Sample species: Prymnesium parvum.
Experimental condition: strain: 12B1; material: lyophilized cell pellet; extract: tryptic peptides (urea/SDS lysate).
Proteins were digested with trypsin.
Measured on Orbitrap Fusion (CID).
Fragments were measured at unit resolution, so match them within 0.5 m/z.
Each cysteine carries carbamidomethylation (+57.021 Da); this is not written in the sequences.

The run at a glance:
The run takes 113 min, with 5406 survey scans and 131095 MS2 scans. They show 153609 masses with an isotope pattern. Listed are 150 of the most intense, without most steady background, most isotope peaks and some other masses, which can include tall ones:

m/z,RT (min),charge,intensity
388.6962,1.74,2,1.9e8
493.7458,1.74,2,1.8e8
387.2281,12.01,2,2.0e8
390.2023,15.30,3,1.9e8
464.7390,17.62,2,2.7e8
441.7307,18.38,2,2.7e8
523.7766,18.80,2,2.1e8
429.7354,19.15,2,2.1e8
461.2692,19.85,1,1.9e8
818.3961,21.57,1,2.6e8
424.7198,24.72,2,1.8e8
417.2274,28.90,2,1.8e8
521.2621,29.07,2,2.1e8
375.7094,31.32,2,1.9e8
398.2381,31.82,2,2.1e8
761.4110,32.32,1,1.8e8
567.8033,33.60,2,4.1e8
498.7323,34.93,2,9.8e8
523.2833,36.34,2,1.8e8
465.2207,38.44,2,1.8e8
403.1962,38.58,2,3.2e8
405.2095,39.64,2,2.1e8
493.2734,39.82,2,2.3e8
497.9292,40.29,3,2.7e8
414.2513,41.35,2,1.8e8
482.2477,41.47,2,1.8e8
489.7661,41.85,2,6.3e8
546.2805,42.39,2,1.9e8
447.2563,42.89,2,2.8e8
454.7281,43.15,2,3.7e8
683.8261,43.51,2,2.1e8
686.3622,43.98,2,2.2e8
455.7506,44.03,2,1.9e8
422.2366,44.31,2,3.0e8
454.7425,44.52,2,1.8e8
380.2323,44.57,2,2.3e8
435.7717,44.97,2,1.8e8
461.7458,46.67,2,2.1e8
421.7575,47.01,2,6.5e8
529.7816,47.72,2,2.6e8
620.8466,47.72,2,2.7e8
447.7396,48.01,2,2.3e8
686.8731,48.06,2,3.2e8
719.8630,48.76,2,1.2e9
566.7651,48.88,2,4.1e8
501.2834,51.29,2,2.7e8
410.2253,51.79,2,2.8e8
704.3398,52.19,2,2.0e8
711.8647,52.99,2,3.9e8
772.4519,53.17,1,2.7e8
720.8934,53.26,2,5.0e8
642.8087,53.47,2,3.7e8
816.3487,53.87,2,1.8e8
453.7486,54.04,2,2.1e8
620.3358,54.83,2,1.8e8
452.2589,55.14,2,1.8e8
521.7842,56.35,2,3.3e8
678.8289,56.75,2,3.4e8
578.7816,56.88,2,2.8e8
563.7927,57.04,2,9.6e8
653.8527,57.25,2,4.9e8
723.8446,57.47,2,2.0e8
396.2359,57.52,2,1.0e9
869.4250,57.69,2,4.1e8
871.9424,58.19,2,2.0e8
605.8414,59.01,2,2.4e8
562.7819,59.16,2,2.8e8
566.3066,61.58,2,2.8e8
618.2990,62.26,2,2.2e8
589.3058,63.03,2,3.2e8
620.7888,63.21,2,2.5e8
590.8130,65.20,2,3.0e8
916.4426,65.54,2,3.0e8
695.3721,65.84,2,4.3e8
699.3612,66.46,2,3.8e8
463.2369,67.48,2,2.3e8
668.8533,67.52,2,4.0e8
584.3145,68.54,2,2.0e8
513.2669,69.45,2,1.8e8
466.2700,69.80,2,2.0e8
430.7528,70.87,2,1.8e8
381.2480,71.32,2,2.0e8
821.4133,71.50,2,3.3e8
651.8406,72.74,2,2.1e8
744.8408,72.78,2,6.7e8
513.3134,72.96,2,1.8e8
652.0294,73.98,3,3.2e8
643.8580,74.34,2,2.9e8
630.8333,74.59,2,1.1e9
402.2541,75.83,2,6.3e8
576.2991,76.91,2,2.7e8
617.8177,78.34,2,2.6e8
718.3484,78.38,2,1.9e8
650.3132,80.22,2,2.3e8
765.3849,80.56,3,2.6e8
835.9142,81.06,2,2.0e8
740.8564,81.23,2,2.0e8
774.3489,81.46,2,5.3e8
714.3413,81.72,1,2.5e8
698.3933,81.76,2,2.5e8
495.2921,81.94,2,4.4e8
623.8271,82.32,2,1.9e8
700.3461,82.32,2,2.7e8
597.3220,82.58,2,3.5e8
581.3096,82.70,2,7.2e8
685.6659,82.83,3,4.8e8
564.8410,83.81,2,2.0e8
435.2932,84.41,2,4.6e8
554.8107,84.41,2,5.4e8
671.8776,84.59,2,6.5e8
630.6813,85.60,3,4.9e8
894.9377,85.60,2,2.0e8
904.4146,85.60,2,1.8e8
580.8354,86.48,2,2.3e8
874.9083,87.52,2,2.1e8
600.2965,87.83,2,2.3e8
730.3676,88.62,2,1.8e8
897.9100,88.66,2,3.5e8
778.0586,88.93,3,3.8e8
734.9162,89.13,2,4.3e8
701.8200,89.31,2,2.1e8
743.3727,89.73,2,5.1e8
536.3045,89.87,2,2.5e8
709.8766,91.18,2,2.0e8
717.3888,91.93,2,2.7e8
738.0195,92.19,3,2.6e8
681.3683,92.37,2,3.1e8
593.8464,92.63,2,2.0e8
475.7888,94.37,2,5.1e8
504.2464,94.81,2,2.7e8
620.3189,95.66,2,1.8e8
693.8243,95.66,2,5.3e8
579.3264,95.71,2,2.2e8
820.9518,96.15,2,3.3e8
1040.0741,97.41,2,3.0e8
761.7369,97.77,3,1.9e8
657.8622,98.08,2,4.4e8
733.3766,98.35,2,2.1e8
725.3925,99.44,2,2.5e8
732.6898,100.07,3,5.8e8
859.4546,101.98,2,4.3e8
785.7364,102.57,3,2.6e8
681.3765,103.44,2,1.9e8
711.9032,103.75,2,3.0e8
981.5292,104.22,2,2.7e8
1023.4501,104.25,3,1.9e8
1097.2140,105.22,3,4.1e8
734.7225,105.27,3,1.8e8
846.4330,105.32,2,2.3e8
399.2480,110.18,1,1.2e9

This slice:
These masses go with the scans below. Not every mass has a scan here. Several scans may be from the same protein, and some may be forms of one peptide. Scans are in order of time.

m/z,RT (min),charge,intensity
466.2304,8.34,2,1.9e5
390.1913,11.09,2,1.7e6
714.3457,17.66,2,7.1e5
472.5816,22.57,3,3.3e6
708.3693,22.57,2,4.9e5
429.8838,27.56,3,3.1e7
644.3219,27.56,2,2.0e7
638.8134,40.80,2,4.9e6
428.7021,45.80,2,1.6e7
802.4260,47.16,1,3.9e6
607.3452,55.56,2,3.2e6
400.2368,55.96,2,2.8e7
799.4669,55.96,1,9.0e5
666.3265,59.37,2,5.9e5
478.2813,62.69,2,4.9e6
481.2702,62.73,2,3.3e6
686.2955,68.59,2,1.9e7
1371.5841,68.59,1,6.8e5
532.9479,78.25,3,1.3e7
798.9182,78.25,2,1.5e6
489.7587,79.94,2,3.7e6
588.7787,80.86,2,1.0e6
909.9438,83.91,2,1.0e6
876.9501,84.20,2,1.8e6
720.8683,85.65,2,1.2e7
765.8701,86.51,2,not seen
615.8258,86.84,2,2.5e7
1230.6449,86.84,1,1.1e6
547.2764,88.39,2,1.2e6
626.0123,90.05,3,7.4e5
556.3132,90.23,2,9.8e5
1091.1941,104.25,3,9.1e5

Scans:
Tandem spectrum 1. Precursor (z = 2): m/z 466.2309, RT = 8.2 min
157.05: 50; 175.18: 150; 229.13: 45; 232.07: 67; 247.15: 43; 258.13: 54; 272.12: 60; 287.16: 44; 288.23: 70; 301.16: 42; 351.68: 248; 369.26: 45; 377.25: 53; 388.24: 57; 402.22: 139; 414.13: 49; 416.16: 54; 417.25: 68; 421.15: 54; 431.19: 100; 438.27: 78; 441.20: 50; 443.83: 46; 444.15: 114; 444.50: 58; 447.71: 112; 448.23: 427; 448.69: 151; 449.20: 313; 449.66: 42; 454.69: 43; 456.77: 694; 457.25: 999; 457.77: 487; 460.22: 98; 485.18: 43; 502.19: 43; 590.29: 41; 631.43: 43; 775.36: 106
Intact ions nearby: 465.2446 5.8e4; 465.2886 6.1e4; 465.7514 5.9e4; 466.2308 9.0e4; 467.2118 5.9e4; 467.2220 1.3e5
Peak labels: y(1) +R = 175.18, y(2) +G = 232.07, y(4) +AQ = 431.19, y(5) +A = 502.19, y(6) +E = 631.43, y(7)²⁺ +A = 351.68, b(4) = 301.16, y(1)-H2O = 157.05, y(4)-NH3 = 414.13, y(5)-NH3 = 485.18, a(5) = 402.22, parent-H2O²⁺ = 457.25
Matches:
1) ASAAEAAQGR (85%)
Protein: Protein kinase domain-containing protein (AB1Y20_014281, A0AB34IDU9)

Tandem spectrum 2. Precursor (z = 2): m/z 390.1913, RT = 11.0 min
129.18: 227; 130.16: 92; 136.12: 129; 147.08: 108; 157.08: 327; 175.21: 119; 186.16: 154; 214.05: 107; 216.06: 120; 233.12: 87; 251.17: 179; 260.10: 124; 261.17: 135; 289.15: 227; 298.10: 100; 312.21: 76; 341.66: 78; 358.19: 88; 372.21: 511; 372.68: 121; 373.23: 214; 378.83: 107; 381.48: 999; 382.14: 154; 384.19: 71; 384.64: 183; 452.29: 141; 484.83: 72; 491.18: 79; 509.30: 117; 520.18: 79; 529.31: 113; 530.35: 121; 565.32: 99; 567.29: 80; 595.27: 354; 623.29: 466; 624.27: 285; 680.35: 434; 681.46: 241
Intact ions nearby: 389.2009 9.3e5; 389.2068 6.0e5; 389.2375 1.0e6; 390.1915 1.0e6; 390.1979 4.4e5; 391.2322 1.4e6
Peak labels: y(1) +R = 175.21, y(3) +GG = 289.15, y(4) +Y = 452.29, y(5) +G = 509.30, y(7) +GG = 623.29, y(7)²⁺ = 312.21, y(8) +G = 680.35, b(2) +VG = 157.08, b(6) = 491.18, b(7)-H2O = 530.35, a(2) = 129.18, a(3) = 186.16, parent-H2O²⁺ = 381.48, Y immonium = 136.12, y(8) M+1 = 681.46
Matches:
1) VGGGGYGGR (99%)
Protein: RNA helicase (AB1Y20_017704, A0AB34JP82)

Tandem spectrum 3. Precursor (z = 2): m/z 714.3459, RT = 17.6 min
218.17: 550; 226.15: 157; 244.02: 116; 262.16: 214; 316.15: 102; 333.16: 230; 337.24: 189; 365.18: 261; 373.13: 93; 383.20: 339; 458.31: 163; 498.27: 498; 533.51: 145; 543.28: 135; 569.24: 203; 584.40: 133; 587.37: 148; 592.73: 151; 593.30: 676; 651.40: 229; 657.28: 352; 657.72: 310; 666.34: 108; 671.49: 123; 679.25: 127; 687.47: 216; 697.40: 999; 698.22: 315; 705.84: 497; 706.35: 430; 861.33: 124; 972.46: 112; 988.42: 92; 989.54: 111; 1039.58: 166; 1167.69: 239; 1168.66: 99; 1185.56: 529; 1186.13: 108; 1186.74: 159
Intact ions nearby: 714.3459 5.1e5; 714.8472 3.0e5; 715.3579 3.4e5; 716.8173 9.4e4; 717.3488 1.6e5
Peak labels: nothing assigned
Matches: unidentified

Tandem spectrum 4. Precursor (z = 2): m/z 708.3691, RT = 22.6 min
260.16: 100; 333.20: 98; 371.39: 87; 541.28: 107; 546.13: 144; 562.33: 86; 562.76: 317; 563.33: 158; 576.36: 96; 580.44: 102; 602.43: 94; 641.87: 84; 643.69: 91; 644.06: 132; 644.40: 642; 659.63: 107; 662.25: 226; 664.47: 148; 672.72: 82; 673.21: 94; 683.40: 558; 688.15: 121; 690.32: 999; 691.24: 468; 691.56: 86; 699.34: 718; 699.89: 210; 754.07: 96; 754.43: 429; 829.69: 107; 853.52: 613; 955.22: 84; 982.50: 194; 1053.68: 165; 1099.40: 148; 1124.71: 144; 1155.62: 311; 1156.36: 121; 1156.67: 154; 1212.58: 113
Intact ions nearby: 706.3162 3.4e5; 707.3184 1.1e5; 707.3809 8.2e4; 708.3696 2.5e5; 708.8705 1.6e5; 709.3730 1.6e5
Peak labels: y(3) +SAR = 333.20, y(6) +HNV = 683.40, y(7) +A = 754.43, y(8) +V = 853.52, y(9) +E = 982.50, y(10) +A = 1053.68, y(11) +A = 1124.71, y(11)²⁺ = 562.76, b(5) = 563.33, b(6) +V = 662.25, y(12)²⁺ or b(6)-H2O = 644.40, parent-H2O²⁺ = 699.34
Matches:
1) KYAAEVAHNVSAR (99%)
Protein: 60S ribosomal protein L32 (AB1Y20_016503, A0AB34ICY6)

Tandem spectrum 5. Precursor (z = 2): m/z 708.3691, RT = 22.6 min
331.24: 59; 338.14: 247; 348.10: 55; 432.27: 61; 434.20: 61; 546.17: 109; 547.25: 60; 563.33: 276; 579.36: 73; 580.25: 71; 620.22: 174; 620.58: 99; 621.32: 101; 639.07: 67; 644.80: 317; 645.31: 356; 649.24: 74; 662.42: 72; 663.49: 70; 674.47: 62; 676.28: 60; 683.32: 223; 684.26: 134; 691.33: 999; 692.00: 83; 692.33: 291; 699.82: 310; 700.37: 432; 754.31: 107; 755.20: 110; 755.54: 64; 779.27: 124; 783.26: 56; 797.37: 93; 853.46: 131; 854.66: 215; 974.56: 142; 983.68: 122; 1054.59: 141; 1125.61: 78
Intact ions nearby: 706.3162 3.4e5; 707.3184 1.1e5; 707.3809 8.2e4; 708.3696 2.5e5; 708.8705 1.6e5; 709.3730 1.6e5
The same precursor as scan 4 and at about the same time. Shared peaks include scan 4's b(5), b(6), y(6), y(7) and y(8).
Peak labels: y(4) = 432.27, y(6) +HN = 683.32, y(7) +A = 754.31, y(8) +V = 853.46, y(12)²⁺ = 644.80, b(4) = 434.20, b(5) +E = 563.33, b(6) +V = 662.42, b(6)-NH3 = 645.31, y(5) or b(5)-NH3 = 546.17, parent-H2O²⁺ = 699.82
Matches:
1) KYAAEVAHNVSAR (99%)
Protein: 60S ribosomal protein L32 (AB1Y20_016503, A0AB34ICY6)

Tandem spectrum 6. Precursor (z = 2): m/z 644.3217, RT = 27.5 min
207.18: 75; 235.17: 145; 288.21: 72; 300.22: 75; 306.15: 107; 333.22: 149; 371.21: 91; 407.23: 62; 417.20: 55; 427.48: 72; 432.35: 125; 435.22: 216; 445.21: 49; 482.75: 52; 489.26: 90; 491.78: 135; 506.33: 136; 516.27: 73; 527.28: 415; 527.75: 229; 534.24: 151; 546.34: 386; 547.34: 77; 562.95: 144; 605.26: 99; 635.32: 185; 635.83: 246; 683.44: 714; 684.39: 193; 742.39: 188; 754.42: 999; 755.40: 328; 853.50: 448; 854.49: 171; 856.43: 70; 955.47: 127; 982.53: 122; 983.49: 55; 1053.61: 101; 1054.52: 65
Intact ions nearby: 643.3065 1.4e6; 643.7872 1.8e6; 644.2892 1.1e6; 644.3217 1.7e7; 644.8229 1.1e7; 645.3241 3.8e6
Relative to scan 4, this peptide measures about 128.09 Da lighter. The peaks in common include that scan's y(3), y(6), y(7), y(8), y(9), y(10) and y(11)²⁺. Shifted by that mass: that scan's b(5) to 435.22 (b(4) here), b(6) to 534.24 (b(5) here).
Peak labels: y(3) +SAR = 333.22, y(4) +V = 432.35, y(5) +N = 546.34, y(6) +H = 683.44, y(7) +A = 754.42, y(8) +V = 853.50, y(8)²⁺ = 427.48, y(9) +E = 982.53, y(9)²⁺ = 491.78, y(10) +A = 1053.61, y(10)²⁺ = 527.28, y(11)²⁺ +A = 562.95, b(2) +YA = 235.17, b(3) +A = 306.15, b(4) +E = 435.22, b(5) +V = 534.24, b(6) +A = 605.26, b(7) +H = 742.39, b(8) +N = 856.43, b(9) +V = 955.47, y(9)-H2O²⁺ = 482.75, b(3)-H2O = 288.21, b(4)-H2O = 417.20, b(5)-H2O = 516.27, a(2) = 207.18, a(4) = 407.23, a(5) = 506.33, parent-H2O²⁺ = 635.32, y(5) M+1 = 547.34, y(6) M+1 = 684.39, y(7) M+1 = 755.40, y(8) M+1 = 854.49, y(9) M+1 = 983.49, y(10) M+1 = 1054.52
Matches:
1) YAAEVAHNVSAR (99%)
Protein: 60S ribosomal protein L32 (AB1Y20_016503, A0AB34ICY6)

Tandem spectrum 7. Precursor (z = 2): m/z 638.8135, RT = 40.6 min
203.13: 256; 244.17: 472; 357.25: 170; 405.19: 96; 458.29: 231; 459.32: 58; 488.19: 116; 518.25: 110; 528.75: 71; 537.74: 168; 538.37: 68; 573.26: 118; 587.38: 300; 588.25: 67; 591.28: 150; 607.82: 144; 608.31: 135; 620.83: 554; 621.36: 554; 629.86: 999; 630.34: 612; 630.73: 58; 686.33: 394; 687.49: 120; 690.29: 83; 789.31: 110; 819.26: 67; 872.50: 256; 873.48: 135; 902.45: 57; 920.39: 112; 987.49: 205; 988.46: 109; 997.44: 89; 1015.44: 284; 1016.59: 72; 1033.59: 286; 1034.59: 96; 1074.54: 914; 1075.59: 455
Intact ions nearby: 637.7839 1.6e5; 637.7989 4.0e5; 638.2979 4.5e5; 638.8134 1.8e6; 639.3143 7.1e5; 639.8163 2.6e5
Peak labels: y(2) +PK = 244.17, y(3) +L = 357.25, y(4) +T = 458.29, y(5) +E = 587.38, y(6) +V = 686.33, y(8) +GE = 872.50, y(9) +D = 987.49, y(10) +S = 1074.54, y(10)²⁺ = 537.74, b(2) +TT = 203.13, b(4) +SD = 405.19, b(6) +GE = 591.28, b(7) +V = 690.29, b(8) +E = 819.26, b(9) +T = 920.39, b(10) +L = 1033.59, y(10)-H2O²⁺ = 528.75, b(6)-H2O = 573.26, b(9)-H2O = 902.45, b(10)-H2O = 1015.44, parent-H2O²⁺ = 629.86, y(4) M+1 = 459.32, y(6) M+1 = 687.49, y(8) M+1 = 873.48, y(9) M+1 = 988.46, b(10)-H2O M+1 = 1016.59, b(10) M+1 = 1034.59, y(10) M+1 = 1075.59
Matches:
1) TTSDGEVETLPK (99%)
Protein: RNA helicase (AB1Y20_017704, A0AB34JP82)

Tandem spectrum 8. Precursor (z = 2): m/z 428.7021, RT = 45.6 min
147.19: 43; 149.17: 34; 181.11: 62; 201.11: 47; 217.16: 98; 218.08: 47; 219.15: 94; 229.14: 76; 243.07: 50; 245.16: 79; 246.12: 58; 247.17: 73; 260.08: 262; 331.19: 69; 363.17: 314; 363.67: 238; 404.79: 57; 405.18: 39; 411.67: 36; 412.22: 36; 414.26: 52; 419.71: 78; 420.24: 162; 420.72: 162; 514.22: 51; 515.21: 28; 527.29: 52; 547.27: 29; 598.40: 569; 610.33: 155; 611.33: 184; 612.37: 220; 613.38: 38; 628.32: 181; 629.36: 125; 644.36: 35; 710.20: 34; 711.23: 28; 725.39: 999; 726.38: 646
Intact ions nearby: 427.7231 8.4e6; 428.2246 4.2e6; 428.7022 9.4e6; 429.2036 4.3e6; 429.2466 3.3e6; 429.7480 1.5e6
Peak labels: y(1) +K = 147.19, y(4) +GFY = 514.22, y(5) +N = 628.32, y(6) +P = 725.39, y(6)²⁺ = 363.17, b(2) +MP = 229.14, b(5) +NGF = 547.27, b(6) +Y = 710.20, y(5)-H2O = 610.33, y(5)-NH3 = 611.33, a(2) = 201.11, parent-H2O²⁺ = 419.71
Matches:
1) MPNGFYK (99%)
Protein: 60S ribosomal protein L32 (AB1Y20_016503, A0AB34ICY6)

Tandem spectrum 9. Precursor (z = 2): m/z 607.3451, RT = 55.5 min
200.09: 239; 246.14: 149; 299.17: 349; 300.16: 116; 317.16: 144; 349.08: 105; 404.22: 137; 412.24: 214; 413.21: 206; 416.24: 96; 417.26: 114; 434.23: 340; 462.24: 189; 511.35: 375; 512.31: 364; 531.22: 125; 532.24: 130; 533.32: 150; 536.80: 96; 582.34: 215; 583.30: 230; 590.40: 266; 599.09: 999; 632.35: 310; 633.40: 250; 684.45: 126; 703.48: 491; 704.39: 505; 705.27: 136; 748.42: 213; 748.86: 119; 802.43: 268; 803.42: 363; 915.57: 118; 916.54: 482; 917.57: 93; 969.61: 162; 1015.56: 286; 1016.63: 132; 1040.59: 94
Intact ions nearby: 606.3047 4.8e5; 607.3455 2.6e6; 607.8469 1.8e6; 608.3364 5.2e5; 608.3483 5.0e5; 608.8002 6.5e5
Peak labels: y(2) +AR = 246.14, y(3) +A = 317.16, y(4) +V = 416.24, y(5) +D = 531.22, y(6) +T = 632.35, y(7) +A = 703.48, y(8) +V = 802.43, y(9) +L = 915.57, b(2) +AQ = 200.09, b(3) +V = 299.17, b(4) +L = 412.24, b(5) +V = 511.35, b(6) +A = 582.34
Matches:
1) AQVLVATDVAAR (99%)
Protein: RNA helicase (AB1Y20_017704, A0AB34JP82)

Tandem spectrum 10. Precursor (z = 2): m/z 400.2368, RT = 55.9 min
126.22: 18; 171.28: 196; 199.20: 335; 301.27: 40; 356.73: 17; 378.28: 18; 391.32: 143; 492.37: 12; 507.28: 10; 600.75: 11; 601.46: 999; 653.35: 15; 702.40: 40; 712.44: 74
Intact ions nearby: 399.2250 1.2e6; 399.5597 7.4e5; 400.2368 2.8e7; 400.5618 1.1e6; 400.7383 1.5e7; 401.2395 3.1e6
Peak labels: y(5) = 601.46, y(5)²⁺ = 301.27, y(6) +T = 702.40, b(2) +PT = 199.20, b(6) = 653.35, a(2) = 171.28
Matches:
1) PTPLPFK (99%)
Protein: 60S ribosomal protein L32 (AB1Y20_016503, A0AB34ICY6)

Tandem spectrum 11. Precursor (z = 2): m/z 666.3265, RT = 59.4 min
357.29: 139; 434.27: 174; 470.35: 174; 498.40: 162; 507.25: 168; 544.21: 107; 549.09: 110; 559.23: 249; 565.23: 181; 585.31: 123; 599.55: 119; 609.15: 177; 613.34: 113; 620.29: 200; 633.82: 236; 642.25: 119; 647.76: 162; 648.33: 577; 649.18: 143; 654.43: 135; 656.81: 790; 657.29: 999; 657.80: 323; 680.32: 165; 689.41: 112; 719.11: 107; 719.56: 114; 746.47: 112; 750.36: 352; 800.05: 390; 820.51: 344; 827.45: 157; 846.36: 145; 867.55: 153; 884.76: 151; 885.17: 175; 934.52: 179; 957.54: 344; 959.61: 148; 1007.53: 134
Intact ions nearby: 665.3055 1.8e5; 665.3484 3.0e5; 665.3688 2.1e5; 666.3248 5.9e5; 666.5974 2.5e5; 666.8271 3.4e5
Peak labels: y(4) = 507.25, y(5) +I = 620.29, y(6) +V = 719.56, y(7) +T = 820.51, y(8) +H = 957.54, b(5) = 613.34, parent-H2O²⁺ = 657.29
Matches:
1) DVCHTVIFANR (99%)
Protein: RNA helicase (AB1Y20_017704, A0AB34JP82)

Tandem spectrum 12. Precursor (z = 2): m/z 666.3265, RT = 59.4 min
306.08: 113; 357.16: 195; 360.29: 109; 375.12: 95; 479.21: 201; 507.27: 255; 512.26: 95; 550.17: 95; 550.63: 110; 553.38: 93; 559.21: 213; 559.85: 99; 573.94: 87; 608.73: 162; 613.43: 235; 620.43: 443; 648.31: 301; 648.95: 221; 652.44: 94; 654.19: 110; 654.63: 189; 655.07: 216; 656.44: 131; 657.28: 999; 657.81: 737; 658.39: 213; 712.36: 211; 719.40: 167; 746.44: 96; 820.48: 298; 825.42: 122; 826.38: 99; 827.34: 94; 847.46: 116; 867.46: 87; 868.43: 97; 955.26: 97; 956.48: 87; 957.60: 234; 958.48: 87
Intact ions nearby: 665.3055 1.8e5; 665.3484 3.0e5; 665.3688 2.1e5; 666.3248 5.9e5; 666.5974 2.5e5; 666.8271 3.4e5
The same precursor as scan 11 and at about the same time. Shared peaks include scan 11's b(5), y(4), y(5), y(6), y(7) and y(8).
Peak labels: y(3) +ANR = 360.29, y(4) +F = 507.27, y(5) +I = 620.43, y(6) +V = 719.40, y(7) +T = 820.48, y(8) +H = 957.60, b(3) +DVC = 375.12, b(4) +H = 512.26, b(5) +T = 613.43, b(6) +V = 712.36, b(7) +I = 825.42, b(3)-H2O = 357.16, parent-H2O²⁺ = 657.28, y(8) M+1 = 958.48
Matches:
1) DVCHTVIFANR (99%)
Protein: RNA helicase (AB1Y20_017704, A0AB34JP82)

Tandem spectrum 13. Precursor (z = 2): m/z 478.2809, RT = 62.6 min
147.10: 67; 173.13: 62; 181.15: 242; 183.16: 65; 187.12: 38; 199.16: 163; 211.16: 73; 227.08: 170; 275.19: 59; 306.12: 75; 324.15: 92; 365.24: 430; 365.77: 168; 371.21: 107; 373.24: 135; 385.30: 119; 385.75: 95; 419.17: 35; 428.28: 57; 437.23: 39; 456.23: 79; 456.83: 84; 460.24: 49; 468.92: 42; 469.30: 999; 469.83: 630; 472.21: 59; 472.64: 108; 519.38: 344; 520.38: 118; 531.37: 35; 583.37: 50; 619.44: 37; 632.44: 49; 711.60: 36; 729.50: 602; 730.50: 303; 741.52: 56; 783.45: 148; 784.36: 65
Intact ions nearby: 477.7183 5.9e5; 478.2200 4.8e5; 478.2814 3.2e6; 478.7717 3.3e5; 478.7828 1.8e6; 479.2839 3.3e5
Peak labels: y(1) +K = 147.10, y(2) +K = 275.19, y(4) +PF = 519.38, y(5) +L = 632.44, y(6) +P = 729.50, y(6)²⁺ = 365.24, b(2) +[+27.9949]-PT = 227.08, b(3) +P = 324.15, b(4) +L = 437.23, b(3)-H2O = 306.12, b(4)-H2O = 419.17, a(2) = 199.16, parent-H2O²⁺ = 469.30, y(4) M+1 = 520.38, y(6) M+1 = 730.50
Matches:
1) [+27.9949]-PTPLPFKK (85%)
Protein: 60S ribosomal protein L32 (AB1Y20_016503, A0AB34ICY6)

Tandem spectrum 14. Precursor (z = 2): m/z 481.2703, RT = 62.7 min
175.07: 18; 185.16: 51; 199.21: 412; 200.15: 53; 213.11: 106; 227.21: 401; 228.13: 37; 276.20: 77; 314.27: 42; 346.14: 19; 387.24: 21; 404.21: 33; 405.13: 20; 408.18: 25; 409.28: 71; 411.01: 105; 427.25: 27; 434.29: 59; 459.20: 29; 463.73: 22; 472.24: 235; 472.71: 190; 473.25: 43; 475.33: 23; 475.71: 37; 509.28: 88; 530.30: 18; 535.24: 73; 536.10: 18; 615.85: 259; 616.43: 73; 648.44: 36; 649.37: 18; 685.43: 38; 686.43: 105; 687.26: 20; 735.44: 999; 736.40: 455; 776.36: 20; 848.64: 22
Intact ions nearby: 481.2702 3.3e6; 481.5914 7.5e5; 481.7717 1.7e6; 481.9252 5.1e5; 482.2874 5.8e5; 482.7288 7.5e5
Peak labels: y(2) +EK = 276.20, y(3) +Q = 404.21, y(4) +M = 535.24, y(5) +L = 648.44, y(6) +S = 735.44, y(7) +I = 848.64, b(2) +LI = 227.21, b(3) +S = 314.27, b(4) +L = 427.25, b(6) +MQ = 686.43, y(3)-NH3 = 387.24, b(4)-H2O = 409.28, a(2) = 199.21, parent-H2O²⁺ = 472.24, y(4) M+1 = 536.10, y(5) M+1 = 649.37, b(6) M+1 = 687.26, y(6) M+1 = 736.40
Matches:
1) LISLMQEK (99%)
Protein: RNA helicase (AB1Y20_017704, A0AB34JP82)

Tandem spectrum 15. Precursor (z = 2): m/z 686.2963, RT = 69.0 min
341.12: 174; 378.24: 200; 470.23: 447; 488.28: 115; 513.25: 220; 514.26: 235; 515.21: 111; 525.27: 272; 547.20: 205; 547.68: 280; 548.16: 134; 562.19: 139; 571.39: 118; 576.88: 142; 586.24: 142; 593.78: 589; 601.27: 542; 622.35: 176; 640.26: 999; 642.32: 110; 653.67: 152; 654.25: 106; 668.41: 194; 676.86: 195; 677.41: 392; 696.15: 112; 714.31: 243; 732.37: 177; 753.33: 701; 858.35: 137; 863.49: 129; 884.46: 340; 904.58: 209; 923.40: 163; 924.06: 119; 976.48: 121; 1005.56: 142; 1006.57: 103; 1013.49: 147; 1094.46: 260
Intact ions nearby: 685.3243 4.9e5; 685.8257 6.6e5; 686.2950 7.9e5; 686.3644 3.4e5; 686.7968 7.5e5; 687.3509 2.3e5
Peak labels: y(3) +CAK = 378.24, y(4) +F = 525.27, y(5) +D = 640.26, y(6) +I = 753.33, y(7) +M = 884.46, y(8) +E = 1013.49, y(9)²⁺ +Q = 571.39, b(4) = 488.28, b(6) +MI = 732.37, b(3)-H2O = 341.12, b(4)-H2O = 470.23, b(5)-H2O = 601.27, b(6)-H2O = 714.31, b(8)-H2O = 976.48, parent-H2O²⁺ = 677.41
Matches:
1) ETQEMIDFCAK (99%)
Protein: Enoyl reductase (ER) domain-containing protein (AB1Y20_020016, A0AB34JWU6)

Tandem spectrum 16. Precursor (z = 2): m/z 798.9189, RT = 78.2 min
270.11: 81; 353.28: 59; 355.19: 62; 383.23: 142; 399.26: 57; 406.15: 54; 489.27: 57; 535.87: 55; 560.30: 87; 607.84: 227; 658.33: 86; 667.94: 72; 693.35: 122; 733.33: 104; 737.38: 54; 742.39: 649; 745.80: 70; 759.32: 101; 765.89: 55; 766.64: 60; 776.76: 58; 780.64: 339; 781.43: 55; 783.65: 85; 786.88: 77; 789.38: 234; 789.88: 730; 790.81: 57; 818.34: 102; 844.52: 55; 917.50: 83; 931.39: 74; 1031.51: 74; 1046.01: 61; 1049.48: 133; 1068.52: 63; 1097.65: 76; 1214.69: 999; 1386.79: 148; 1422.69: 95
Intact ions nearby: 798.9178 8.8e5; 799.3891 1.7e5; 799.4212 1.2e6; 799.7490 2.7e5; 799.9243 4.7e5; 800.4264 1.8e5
Peak labels: y(3) +WKR = 489.27, y(4) +A = 560.30, y(6) +EE = 818.34, y(7) +V = 917.50, y(10) +PEA = 1214.69, y(10)²⁺ = 607.84, y(11)²⁺ +T = 658.33, y(12) +A = 1386.79, y(13)²⁺ +P = 742.39, b(4) = 383.23, b(13) = 1422.69, y(13)-H2O²⁺ = 733.33, a(4) = 355.19, parent-H2O²⁺ = 789.88
Matches:
1) IPATPEAVEEAWKR (99%)
Protein: Enoyl reductase (ER) domain-containing protein (AB1Y20_020016, A0AB34JWU6)

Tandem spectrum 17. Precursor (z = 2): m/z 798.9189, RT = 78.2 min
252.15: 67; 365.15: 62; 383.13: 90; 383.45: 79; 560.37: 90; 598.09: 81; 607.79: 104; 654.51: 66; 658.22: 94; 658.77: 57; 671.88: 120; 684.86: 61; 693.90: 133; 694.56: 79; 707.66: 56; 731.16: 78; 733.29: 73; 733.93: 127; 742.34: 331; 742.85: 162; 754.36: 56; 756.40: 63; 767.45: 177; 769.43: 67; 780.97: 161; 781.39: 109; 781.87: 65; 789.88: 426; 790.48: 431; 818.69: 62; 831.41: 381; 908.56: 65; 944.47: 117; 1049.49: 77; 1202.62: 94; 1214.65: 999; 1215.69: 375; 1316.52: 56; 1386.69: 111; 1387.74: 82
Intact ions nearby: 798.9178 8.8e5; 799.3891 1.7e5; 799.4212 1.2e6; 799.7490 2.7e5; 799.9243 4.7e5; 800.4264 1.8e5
The same precursor as scan 16 and at about the same time. Recurring here: that scan's b(4), y(4), y(10), y(10)²⁺, y(11)²⁺, y(12) and y(13)²⁺.
Peak labels: y(4) = 560.37, y(10) = 1214.65, y(10)²⁺ = 607.79, y(11)²⁺ +T = 658.22, y(12) +A = 1386.69, y(12)²⁺ = 693.90, y(13)²⁺ +P = 742.34, b(4) = 383.13, b(9) = 908.56, y(12)-H2O²⁺ = 684.86, b(4)-H2O = 365.15, parent-H2O²⁺ = 789.88, y(10) M+1 = 1215.69, y(12) M+1 = 1387.74
Matches:
1) IPATPEAVEEAWKR (99%)
Protein: Enoyl reductase (ER) domain-containing protein (AB1Y20_020016, A0AB34JWU6)

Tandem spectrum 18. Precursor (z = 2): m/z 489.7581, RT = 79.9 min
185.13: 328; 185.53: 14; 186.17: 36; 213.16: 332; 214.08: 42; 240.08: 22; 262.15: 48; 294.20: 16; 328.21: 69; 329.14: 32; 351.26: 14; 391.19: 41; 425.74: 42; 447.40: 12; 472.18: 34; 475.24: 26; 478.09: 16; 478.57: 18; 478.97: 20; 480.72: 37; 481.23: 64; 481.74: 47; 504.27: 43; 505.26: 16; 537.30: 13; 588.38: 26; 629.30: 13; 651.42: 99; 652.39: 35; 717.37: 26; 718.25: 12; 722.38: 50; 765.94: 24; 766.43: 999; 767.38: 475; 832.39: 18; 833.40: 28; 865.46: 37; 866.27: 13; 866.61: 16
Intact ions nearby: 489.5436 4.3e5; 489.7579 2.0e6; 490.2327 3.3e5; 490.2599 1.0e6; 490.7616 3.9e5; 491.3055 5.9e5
Peak labels: y(2) +DK = 262.15, y(3) +E = 391.19, y(4) +L = 504.27, y(5) +F = 651.42, y(6) +D = 766.43, y(7) +V = 865.46, b(2) +LV = 213.16, b(3) +D = 328.21, b(4) +F = 475.24, b(5) +L = 588.38, b(6) +E = 717.37, b(7) +D = 832.39, a(2) = 185.13, parent-H2O²⁺ = 480.72, y(4) M+1 = 505.26, y(5) M+1 = 652.39, b(6) M+1 = 718.25, y(6) M+1 = 767.38, y(7) M+1 = 866.27
Matches:
1) LVDFLEDK (99%)
Protein: RNA helicase (AB1Y20_017704, A0AB34JP82)

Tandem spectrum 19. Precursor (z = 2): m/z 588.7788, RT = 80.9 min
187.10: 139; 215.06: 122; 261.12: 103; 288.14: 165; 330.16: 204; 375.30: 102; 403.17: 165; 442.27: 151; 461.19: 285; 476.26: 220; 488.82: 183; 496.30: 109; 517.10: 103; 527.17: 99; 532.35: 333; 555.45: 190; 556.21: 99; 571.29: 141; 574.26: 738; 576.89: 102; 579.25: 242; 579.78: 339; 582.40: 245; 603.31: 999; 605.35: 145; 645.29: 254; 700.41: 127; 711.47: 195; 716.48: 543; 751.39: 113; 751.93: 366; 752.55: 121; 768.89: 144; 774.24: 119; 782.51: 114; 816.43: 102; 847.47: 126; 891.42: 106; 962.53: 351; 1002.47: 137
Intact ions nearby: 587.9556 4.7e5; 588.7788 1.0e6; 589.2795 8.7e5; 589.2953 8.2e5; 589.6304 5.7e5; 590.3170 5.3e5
Peak labels: y(2) +IR = 288.14, y(3) +D = 403.17, y(4) +E = 532.35, y(5) +A = 603.31, y(6) +I = 716.48, y(7) +M = 847.47, y(8) +D = 962.53, b(2) +DV = 215.06, b(3) +D = 330.16, b(4) +M = 461.19, b(5) +I = 574.26, b(6) +A = 645.29, b(7) +E = 774.24, b(9) +DI = 1002.47, a(2) = 187.10, parent-H2O²⁺ = 579.78
Matches:
1) DVDMIAEDIR (99%)
Protein: RNA helicase (AB1Y20_017704, A0AB34JP82)

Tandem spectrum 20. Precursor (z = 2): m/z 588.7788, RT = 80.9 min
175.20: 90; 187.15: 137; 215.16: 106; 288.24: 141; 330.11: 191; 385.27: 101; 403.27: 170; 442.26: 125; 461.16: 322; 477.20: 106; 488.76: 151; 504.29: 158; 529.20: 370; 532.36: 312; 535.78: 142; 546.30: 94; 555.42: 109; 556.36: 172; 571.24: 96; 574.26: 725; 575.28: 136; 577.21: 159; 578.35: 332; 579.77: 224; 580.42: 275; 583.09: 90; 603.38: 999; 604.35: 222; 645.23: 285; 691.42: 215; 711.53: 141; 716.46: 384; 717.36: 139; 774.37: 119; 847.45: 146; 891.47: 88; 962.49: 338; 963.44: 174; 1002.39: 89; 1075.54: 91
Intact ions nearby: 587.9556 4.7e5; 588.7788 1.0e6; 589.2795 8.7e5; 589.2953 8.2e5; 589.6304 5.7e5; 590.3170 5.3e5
Same precursor as scan 19 and at about the same time. Recurring here: scan 19's b(9), y(2), y(3), y(4), y(5), y(6), y(7) and y(8).
Peak labels: y(1) +R = 175.20, y(2) +I = 288.24, y(3) +D = 403.27, y(4) +E = 532.36, y(5) +A = 603.38, y(6) +I = 716.46, y(7) +M = 847.45, y(8) +D = 962.49, b(2) +DV = 215.16, b(3) +D = 330.11, b(4) +M = 461.16, b(5) +I = 574.26, b(6) +A = 645.23, b(7) +E = 774.37, b(9) +DI = 1002.39, y(3)-H2O = 385.27, b(5)-H2O = 556.36, a(2) = 187.15, a(5) = 546.30, parent-H2O²⁺ = 579.77, b(5) M+1 = 575.28, y(5) M+1 = 604.35, y(6) M+1 = 717.36, y(8) M+1 = 963.44
Matches:
1) DVDMIAEDIR (99%)
Protein: RNA helicase (AB1Y20_017704, A0AB34JP82)

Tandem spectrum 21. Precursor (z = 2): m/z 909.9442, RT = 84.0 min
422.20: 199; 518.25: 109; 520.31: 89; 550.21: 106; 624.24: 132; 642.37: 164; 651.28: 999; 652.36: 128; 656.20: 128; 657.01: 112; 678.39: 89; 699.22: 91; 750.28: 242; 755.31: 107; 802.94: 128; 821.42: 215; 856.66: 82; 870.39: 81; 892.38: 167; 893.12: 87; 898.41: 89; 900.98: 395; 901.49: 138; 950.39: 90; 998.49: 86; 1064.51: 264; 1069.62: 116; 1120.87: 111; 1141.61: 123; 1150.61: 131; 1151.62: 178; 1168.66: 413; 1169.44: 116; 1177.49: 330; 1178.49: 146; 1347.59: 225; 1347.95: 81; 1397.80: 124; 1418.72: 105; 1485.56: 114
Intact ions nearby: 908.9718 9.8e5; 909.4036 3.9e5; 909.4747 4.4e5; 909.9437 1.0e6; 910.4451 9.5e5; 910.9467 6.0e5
Peak labels: y(3) +CKD = 422.20, y(4) +Q = 550.21, y(5) +T = 651.28, y(6) +V = 750.28, y(7) +A = 821.42, y(8) +E = 950.39, y(9) +N = 1064.51, y(10) +L = 1177.49, y(12) +GL = 1347.59, y(13) +A = 1418.72, y(15)²⁺ +GE = 802.94, b(7) = 642.37, b(8) +L = 755.31, b(10) +NE = 998.49, b(11) +A = 1069.62, b(12) +V = 1168.66, b(14) +TQ = 1397.80, b(12)-H2O = 1150.61, b(12)-NH3 = 1151.62, parent-H2O²⁺ = 900.98, y(5) M+1 = 652.36, y(10) M+1 = 1178.49
Matches:
1) TLGEAGLLNEAVTQCKD (99%)
Protein: SEP domain-containing protein (AB1Y20_010414, A0AB34IRA2)

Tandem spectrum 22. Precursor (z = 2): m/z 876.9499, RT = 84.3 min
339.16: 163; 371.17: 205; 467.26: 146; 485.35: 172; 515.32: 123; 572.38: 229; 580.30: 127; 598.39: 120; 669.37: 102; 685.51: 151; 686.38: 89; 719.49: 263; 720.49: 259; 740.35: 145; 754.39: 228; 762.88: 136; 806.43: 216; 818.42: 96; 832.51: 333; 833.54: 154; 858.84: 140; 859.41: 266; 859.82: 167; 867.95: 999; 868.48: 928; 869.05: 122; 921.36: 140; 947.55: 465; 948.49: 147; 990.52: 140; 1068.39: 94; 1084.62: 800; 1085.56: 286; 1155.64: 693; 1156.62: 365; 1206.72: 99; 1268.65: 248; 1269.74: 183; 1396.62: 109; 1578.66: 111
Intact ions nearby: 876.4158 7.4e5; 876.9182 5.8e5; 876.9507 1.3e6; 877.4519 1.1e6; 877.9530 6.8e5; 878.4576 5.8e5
Peak labels: y(3) +PVR = 371.17, y(5) +SN = 572.38, y(6) +L = 685.51, y(7) +F = 832.51, y(8) +D = 947.55, y(9) +H = 1084.62, y(10) +A = 1155.64, y(13)²⁺ +QQL = 762.88, b(5) = 598.39, b(6) +A = 669.37, b(7) +H = 806.43, b(8) +D = 921.36, b(3)-H2O = 339.16, b(4)-H2O = 467.26, b(5)-H2O = 580.30, y(4) or b(4) = 485.35, b(11) or y(11) = 1268.65, parent-H2O²⁺ = 867.95, y(7) M+1 = 833.54, y(8) M+1 = 948.49, y(9) M+1 = 1085.56, y(10) M+1 = 1156.62
Matches:
1) EVQQLAHDFLSNPVR (99%)
Protein: RNA helicase (AB1Y20_017704, A0AB34JP82)

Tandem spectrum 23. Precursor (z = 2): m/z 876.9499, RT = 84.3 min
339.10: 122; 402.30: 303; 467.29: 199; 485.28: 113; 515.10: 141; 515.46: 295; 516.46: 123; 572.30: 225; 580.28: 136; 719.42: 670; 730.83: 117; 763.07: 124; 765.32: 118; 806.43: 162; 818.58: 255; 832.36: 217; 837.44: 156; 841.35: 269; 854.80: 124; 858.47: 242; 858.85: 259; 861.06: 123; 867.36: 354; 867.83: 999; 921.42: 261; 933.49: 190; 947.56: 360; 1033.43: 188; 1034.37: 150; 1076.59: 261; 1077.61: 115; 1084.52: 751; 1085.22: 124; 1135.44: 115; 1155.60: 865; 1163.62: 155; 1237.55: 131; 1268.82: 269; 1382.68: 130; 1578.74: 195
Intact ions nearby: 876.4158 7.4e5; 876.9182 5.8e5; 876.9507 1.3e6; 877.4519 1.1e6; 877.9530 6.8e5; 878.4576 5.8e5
The same precursor as scan 22 and at about the same time. The peaks in common include scan 22's b(7), b(8), y(5), y(7), y(8), y(9), y(10) and y(13)²⁺.
Peak labels: y(5) = 572.30, y(7) +FL = 832.36, y(8) +D = 947.56, y(9) +H = 1084.52, y(10) +A = 1155.60, y(13)²⁺ +QQL = 763.07, b(7) = 806.43, b(8) +D = 921.42, b(12) = 1382.68, b(14) +PV = 1578.74, b(3)-H2O = 339.10, b(5)-H2O = 580.28, b(10)-H2O = 1163.62, y(4)-H2O or b(4)-H2O = 467.29, b(4) or y(4) = 485.28, y(11) or b(11) = 1268.82, parent-H2O²⁺ = 867.83
Matches:
1) EVQQLAHDFLSNPVR (98%)
Protein: RNA helicase (AB1Y20_017704, A0AB34JP82)

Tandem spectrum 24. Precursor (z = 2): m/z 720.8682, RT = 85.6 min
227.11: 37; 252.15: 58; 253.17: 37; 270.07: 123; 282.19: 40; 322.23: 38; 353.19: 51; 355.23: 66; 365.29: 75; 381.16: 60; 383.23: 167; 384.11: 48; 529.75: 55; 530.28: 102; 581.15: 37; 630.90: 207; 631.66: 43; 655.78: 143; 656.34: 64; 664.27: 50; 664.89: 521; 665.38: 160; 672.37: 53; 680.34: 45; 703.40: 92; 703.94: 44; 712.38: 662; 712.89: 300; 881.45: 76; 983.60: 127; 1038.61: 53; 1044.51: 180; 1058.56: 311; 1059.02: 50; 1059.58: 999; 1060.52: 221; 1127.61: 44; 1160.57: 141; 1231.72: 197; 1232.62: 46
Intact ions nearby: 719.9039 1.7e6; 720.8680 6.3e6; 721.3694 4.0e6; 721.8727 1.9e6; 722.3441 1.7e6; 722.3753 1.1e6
Against scan 16, this peptide measures about 156.10 Da lighter. Shared peaks include that scan's b(4). Moved by the same mass, divided by the ion's charge: that scan's y(10) to 1058.56 (y(9) here), y(10)²⁺ to 529.75 (y(9)²⁺ here), y(13)²⁺ to 664.27 (y(12)²⁺ here).
Peak labels: y(6)²⁺ = 381.16, y(9) +PEA = 1058.56, y(9)²⁺ = 529.75, y(12)²⁺ +PAT = 664.27, b(3) +IPA = 282.19, b(4) +T = 383.23, b(7) +PEA = 680.34, b(4)-H2O = 365.29, a(4) = 355.23, y(12)-H2O²⁺ or y(12)-NH3²⁺ = 655.78, b(4) M+1 = 384.11
Matches:
1) IPATPEAVEEAWK (90%)
Protein: Enoyl reductase (ER) domain-containing protein (AB1Y20_020016, A0AB34JWU6)

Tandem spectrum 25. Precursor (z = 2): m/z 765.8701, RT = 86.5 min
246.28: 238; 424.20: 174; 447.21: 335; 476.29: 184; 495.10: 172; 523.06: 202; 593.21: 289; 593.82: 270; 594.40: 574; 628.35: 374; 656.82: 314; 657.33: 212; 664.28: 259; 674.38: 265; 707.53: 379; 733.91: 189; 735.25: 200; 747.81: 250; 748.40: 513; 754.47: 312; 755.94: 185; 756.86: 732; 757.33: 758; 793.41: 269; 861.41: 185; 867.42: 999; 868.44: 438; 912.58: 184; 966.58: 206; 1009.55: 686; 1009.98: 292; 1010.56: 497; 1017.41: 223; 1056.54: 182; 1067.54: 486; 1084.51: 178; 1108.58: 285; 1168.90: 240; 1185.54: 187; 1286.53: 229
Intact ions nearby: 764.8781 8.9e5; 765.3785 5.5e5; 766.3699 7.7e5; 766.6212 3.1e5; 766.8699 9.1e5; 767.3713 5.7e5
Peak labels: y(5) = 447.21, y(6) +F = 594.40, y(7) +I = 707.53, y(8) +C = 867.42, y(9) +V = 966.58, y(10) +T = 1067.54, y(12)²⁺ +ST = 628.35, y(13)²⁺ +G = 656.82, b(7) = 664.28, b(10) +CIF = 1084.51, a(10) = 1056.54, parent-H2O²⁺ = 757.33, y(8) M+1 = 868.44
Matches:
1) AFGSTTVCIFGGASR (99%)
Protein: RNA helicase (AB1Y20_017704, A0AB34JP82)

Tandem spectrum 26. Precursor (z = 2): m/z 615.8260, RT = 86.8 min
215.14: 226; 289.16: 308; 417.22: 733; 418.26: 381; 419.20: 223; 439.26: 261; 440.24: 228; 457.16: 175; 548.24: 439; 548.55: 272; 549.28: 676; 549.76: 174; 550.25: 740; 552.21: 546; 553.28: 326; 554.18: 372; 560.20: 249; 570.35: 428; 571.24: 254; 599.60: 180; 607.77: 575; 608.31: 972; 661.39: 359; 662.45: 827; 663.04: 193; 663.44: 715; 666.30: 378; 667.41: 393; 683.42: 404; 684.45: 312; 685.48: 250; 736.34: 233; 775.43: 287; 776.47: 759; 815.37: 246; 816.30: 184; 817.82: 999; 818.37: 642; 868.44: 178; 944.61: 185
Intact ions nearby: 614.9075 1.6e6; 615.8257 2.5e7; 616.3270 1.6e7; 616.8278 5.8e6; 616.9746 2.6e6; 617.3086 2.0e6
Peak labels: y(2) +NR = 289.16, y(3) +Q = 417.22, y(4) +M = 548.24, y(5) +L = 661.39, b(4) = 457.16, b(5) +L = 570.35, b(6) +L = 683.42, b(4)-H2O = 439.26, a(2) = 215.14
Matches:
1) ELDVLLMQNR (99%)
Protein: 60S ribosomal protein L32 (AB1Y20_016503, A0AB34ICY6)

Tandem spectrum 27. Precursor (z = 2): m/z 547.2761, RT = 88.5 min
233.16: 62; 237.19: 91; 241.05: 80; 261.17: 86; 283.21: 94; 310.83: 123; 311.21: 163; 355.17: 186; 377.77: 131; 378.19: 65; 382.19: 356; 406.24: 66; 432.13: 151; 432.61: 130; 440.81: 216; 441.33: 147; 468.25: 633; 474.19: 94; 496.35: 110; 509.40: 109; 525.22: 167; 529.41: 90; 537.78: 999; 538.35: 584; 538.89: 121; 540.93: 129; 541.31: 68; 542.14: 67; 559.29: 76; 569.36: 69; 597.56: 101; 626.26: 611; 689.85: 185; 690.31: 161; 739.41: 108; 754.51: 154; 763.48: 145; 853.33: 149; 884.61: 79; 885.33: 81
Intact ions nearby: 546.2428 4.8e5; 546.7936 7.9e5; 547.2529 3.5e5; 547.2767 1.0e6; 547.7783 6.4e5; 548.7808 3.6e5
Peak labels: y(4) = 406.24, y(5) +Y = 569.36, y(6) +G = 626.26, y(7) +I = 739.41, y(8) +N = 853.33, b(2) +[+27.9949]-LV = 241.05, b(3) +N = 355.17, b(4) +I = 468.25, b(5) +G = 525.22, parent-H2O²⁺ = 537.78
Matches:
1) [+27.9949]-LVNIGYGSDK (90%)
Protein: 60S ribosomal protein L32 (AB1Y20_016503, A0AB34ICY6)

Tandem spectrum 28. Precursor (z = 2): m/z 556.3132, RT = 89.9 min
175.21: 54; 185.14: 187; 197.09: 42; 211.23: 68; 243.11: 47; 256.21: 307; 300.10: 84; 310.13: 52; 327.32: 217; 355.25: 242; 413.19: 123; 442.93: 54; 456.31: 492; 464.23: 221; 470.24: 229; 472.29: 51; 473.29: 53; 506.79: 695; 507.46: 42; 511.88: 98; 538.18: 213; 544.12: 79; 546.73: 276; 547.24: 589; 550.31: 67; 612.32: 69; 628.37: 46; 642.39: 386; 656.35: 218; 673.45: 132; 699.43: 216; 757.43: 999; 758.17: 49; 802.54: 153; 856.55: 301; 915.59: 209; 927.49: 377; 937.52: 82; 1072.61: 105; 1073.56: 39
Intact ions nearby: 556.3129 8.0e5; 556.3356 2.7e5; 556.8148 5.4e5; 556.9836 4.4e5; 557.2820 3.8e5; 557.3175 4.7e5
Peak labels: y(1) +R = 175.21, y(4) +PAL = 456.31, y(5) +W = 642.39, b(3) +LDA = 300.10, b(5) +VA = 470.24, b(6) +W = 656.35, b(9) +PAL = 937.52, b(2)-H2O = 211.23, a(6) = 628.37, parent-H2O²⁺ = 547.24
Matches:
1) LDAVAWPALR (70%)
2) LADVAWPALR (15%)
The peaks leave doubt about the order of one residue pair.
Protein: Methyltransferase type 11 domain-containing protein (AB1Y20_002951, A0AB34JCE1), if the peptide is right

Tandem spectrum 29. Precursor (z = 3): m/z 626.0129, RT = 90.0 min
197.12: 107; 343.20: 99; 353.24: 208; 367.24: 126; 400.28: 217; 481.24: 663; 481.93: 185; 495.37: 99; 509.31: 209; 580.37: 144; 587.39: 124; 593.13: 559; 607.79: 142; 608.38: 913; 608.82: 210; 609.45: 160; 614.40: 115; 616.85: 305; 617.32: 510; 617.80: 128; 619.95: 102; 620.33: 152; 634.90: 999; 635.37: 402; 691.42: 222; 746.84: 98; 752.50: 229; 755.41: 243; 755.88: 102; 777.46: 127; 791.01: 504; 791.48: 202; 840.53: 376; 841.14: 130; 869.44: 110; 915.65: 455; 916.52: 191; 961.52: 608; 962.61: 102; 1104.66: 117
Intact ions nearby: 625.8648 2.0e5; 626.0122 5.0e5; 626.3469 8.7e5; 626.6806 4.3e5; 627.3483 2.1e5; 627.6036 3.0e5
Peak labels: y(3) +KPR = 400.28, y(6) +FDD = 777.46, y(8) +PS = 961.52, y(8)²⁺ = 481.24, y(11)²⁺ +PPL = 634.90, y(12)²⁺ +L = 691.42, y(13)²⁺ +Q = 755.41, y(14)²⁺ +A = 791.01, y(15)²⁺ +V = 840.53, y(16)³⁺ +P = 593.13, b(2) +VP = 197.12, b(4) +VA = 367.24, b(5) +Q = 495.37, b(6) +L = 608.38, b(9) +PPL = 915.65, a(6) = 580.37, parent-H2O³⁺ = 620.33, b(9) M+1 = 916.52, y(8) M+1 = 962.61
Matches:
1) VPVAQLPPLPSFDDKPR (99%)
Protein: Uncharacterized protein (AB1Y20_015675, A0AB34JYG2)

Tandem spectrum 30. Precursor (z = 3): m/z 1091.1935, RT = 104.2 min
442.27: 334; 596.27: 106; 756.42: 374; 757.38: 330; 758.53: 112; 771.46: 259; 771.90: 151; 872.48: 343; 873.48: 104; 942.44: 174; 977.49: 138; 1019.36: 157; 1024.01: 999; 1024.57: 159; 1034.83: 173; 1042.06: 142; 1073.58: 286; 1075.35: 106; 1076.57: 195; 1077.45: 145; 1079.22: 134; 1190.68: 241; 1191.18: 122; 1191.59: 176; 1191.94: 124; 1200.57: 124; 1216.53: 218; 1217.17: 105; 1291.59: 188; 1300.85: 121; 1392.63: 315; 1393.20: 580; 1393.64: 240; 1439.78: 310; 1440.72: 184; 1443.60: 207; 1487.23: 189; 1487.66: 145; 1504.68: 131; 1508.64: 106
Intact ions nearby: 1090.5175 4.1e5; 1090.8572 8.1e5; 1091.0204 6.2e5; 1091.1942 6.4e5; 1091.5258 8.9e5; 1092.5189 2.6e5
Peak labels: y(4) = 442.27, y(7) +VDD = 771.46, y(8) +T = 872.48, y(10) +GF = 1076.57, y(11) +N[+0.9840] = 1191.59, y(11)²⁺ = 596.27, y(21)²⁺ = 1216.53, y(24)²⁺ +PQQ = 1393.20, y(25)²⁺ +T = 1443.60, y(26)²⁺ +S = 1487.23, y(28)³⁺ +GA = 1034.83, b(22)²⁺ = 1200.57, b(24)²⁺ +TV = 1300.85, y(8) M+1 = 873.48, y(10) M+1 = 1077.45
Matches:
1) VAGASTPQQPTEHTITFWQN[+0.9840]GFTVDDGPLR (50%)
2) VAGASTPQQPTEHTITFWQNGFTVDDGPLR at M+1 (20%)
3) VAGASTPQQ[+0.9840]PTEHTITFWQNGFTVDDGPLR (10%)
4) VAGASTPQ[+0.9840]QPTEHTITFWQNGFTVDDGPLR (10%)
Deamidation and a 13C precursor both add about 1 Da.
Protein: SEP domain-containing protein (AB1Y20_010414, A0AB34IRA2)

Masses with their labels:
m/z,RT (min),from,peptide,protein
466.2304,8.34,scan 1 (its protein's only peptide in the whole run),ASAAEAAQGR,Protein kinase domain-containing protein (A0AB34IDU9) (rests on one peptide)
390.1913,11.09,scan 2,VGGGGYGGR,RNA helicase (A0AB34JP82)
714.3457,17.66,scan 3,unknown,-
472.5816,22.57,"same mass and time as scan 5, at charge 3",KYAAEVAHNVSAR,60S ribosomal protein L32 (A0AB34ICY6)
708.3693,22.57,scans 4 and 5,KYAAEVAHNVSAR,60S ribosomal protein L32 (A0AB34ICY6)
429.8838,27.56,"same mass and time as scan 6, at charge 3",YAAEVAHNVSAR,60S ribosomal protein L32 (A0AB34ICY6)
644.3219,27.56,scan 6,YAAEVAHNVSAR,60S ribosomal protein L32 (A0AB34ICY6)
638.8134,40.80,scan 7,TTSDGEVETLPK,RNA helicase (A0AB34JP82)
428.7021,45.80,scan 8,MPNGFYK,60S ribosomal protein L32 (A0AB34ICY6)
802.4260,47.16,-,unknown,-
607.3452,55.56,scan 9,AQVLVATDVAAR,RNA helicase (A0AB34JP82)
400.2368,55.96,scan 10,PTPLPFK,60S ribosomal protein L32 (A0AB34ICY6)
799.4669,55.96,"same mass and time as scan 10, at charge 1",PTPLPFK,60S ribosomal protein L32 (A0AB34ICY6)
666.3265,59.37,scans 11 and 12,DVCHTVIFANR,RNA helicase (A0AB34JP82)
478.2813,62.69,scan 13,[+27.9949]-PTPLPFKK,60S ribosomal protein L32 (A0AB34ICY6)
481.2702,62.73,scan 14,LISLMQEK,RNA helicase (A0AB34JP82)
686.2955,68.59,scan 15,ETQEMIDFCAK,Enoyl reductase (ER) domain-containing protein (A0AB34JWU6)
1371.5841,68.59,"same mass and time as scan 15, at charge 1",ETQEMIDFCAK,Enoyl reductase (ER) domain-containing protein (A0AB34JWU6)
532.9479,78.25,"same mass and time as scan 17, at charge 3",IPATPEAVEEAWKR,Enoyl reductase (ER) domain-containing protein (A0AB34JWU6)
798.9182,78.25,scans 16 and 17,IPATPEAVEEAWKR,Enoyl reductase (ER) domain-containing protein (A0AB34JWU6)
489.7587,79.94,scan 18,LVDFLEDK,RNA helicase (A0AB34JP82)
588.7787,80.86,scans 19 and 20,DVDMIAEDIR,RNA helicase (A0AB34JP82)
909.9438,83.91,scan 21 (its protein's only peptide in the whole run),TLGEAGLLNEAVTQCKD,SEP domain-containing protein (A0AB34IRA2) (rests on one peptide)
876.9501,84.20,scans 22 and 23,EVQQLAHDFLSNPVR,RNA helicase (A0AB34JP82)
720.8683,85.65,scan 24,IPATPEAVEEAWK,Enoyl reductase (ER) domain-containing protein (A0AB34JWU6)
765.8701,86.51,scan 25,AFGSTTVCIFGGASR,RNA helicase (A0AB34JP82)
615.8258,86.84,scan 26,ELDVLLMQNR,60S ribosomal protein L32 (A0AB34ICY6)
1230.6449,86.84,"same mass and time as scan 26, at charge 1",ELDVLLMQNR,60S ribosomal protein L32 (A0AB34ICY6)
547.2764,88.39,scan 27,[+27.9949]-LVNIGYGSDK,60S ribosomal protein L32 (A0AB34ICY6)
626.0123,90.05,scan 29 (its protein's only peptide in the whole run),VPVAQLPPLPSFDDKPR,Uncharacterized protein (A0AB34JYG2) (rests on one peptide)
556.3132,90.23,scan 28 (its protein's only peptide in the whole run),LDAVAWPALR (uncertain),"Methyltransferase type 11 domain-containing protein (A0AB34JCE1), if the peptide is right (rests on one peptide)"
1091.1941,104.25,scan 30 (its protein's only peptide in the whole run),VAGASTPQQPTEHTITFWQN[+0.9840]GFTVDDGPLR (uncertain),SEP domain-containing protein (A0AB34IRA2) (rests on one peptide)

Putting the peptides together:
- Scans 2, 7, 9, 11, 12, 14, 18, 19, 20, 22, 23 and 25: 9 peptides of RNA helicase (AB1Y20_017704, A0AB34JP82). These scans cover residues 94-105, 196-210, 234-241, 296-310, 345-352, 356-366, 369-378, 409-420 and 513-521 of its 618 residues.
- Scans 4, 5, 6, 8, 10, 13, 26 and 27: 7 peptides of 60S ribosomal protein L32 (AB1Y20_016503, A0AB34ICY6). These scans cover residues 2-9, 53-62, 68-74 and 82-104 of its 133 residues.
- Scans 15, 16, 17 and 24: 3 peptides of Enoyl reductase (ER) domain-containing protein (AB1Y20_020016, A0AB34JWU6). These scans cover residues 305-315 and 325-338 of its 357 residues.
- Scans 21 and 30: 2 peptides of SEP domain-containing protein (AB1Y20_010414, A0AB34IRA2). These scans cover residues 84-113 and 256-272 of its 272 residues.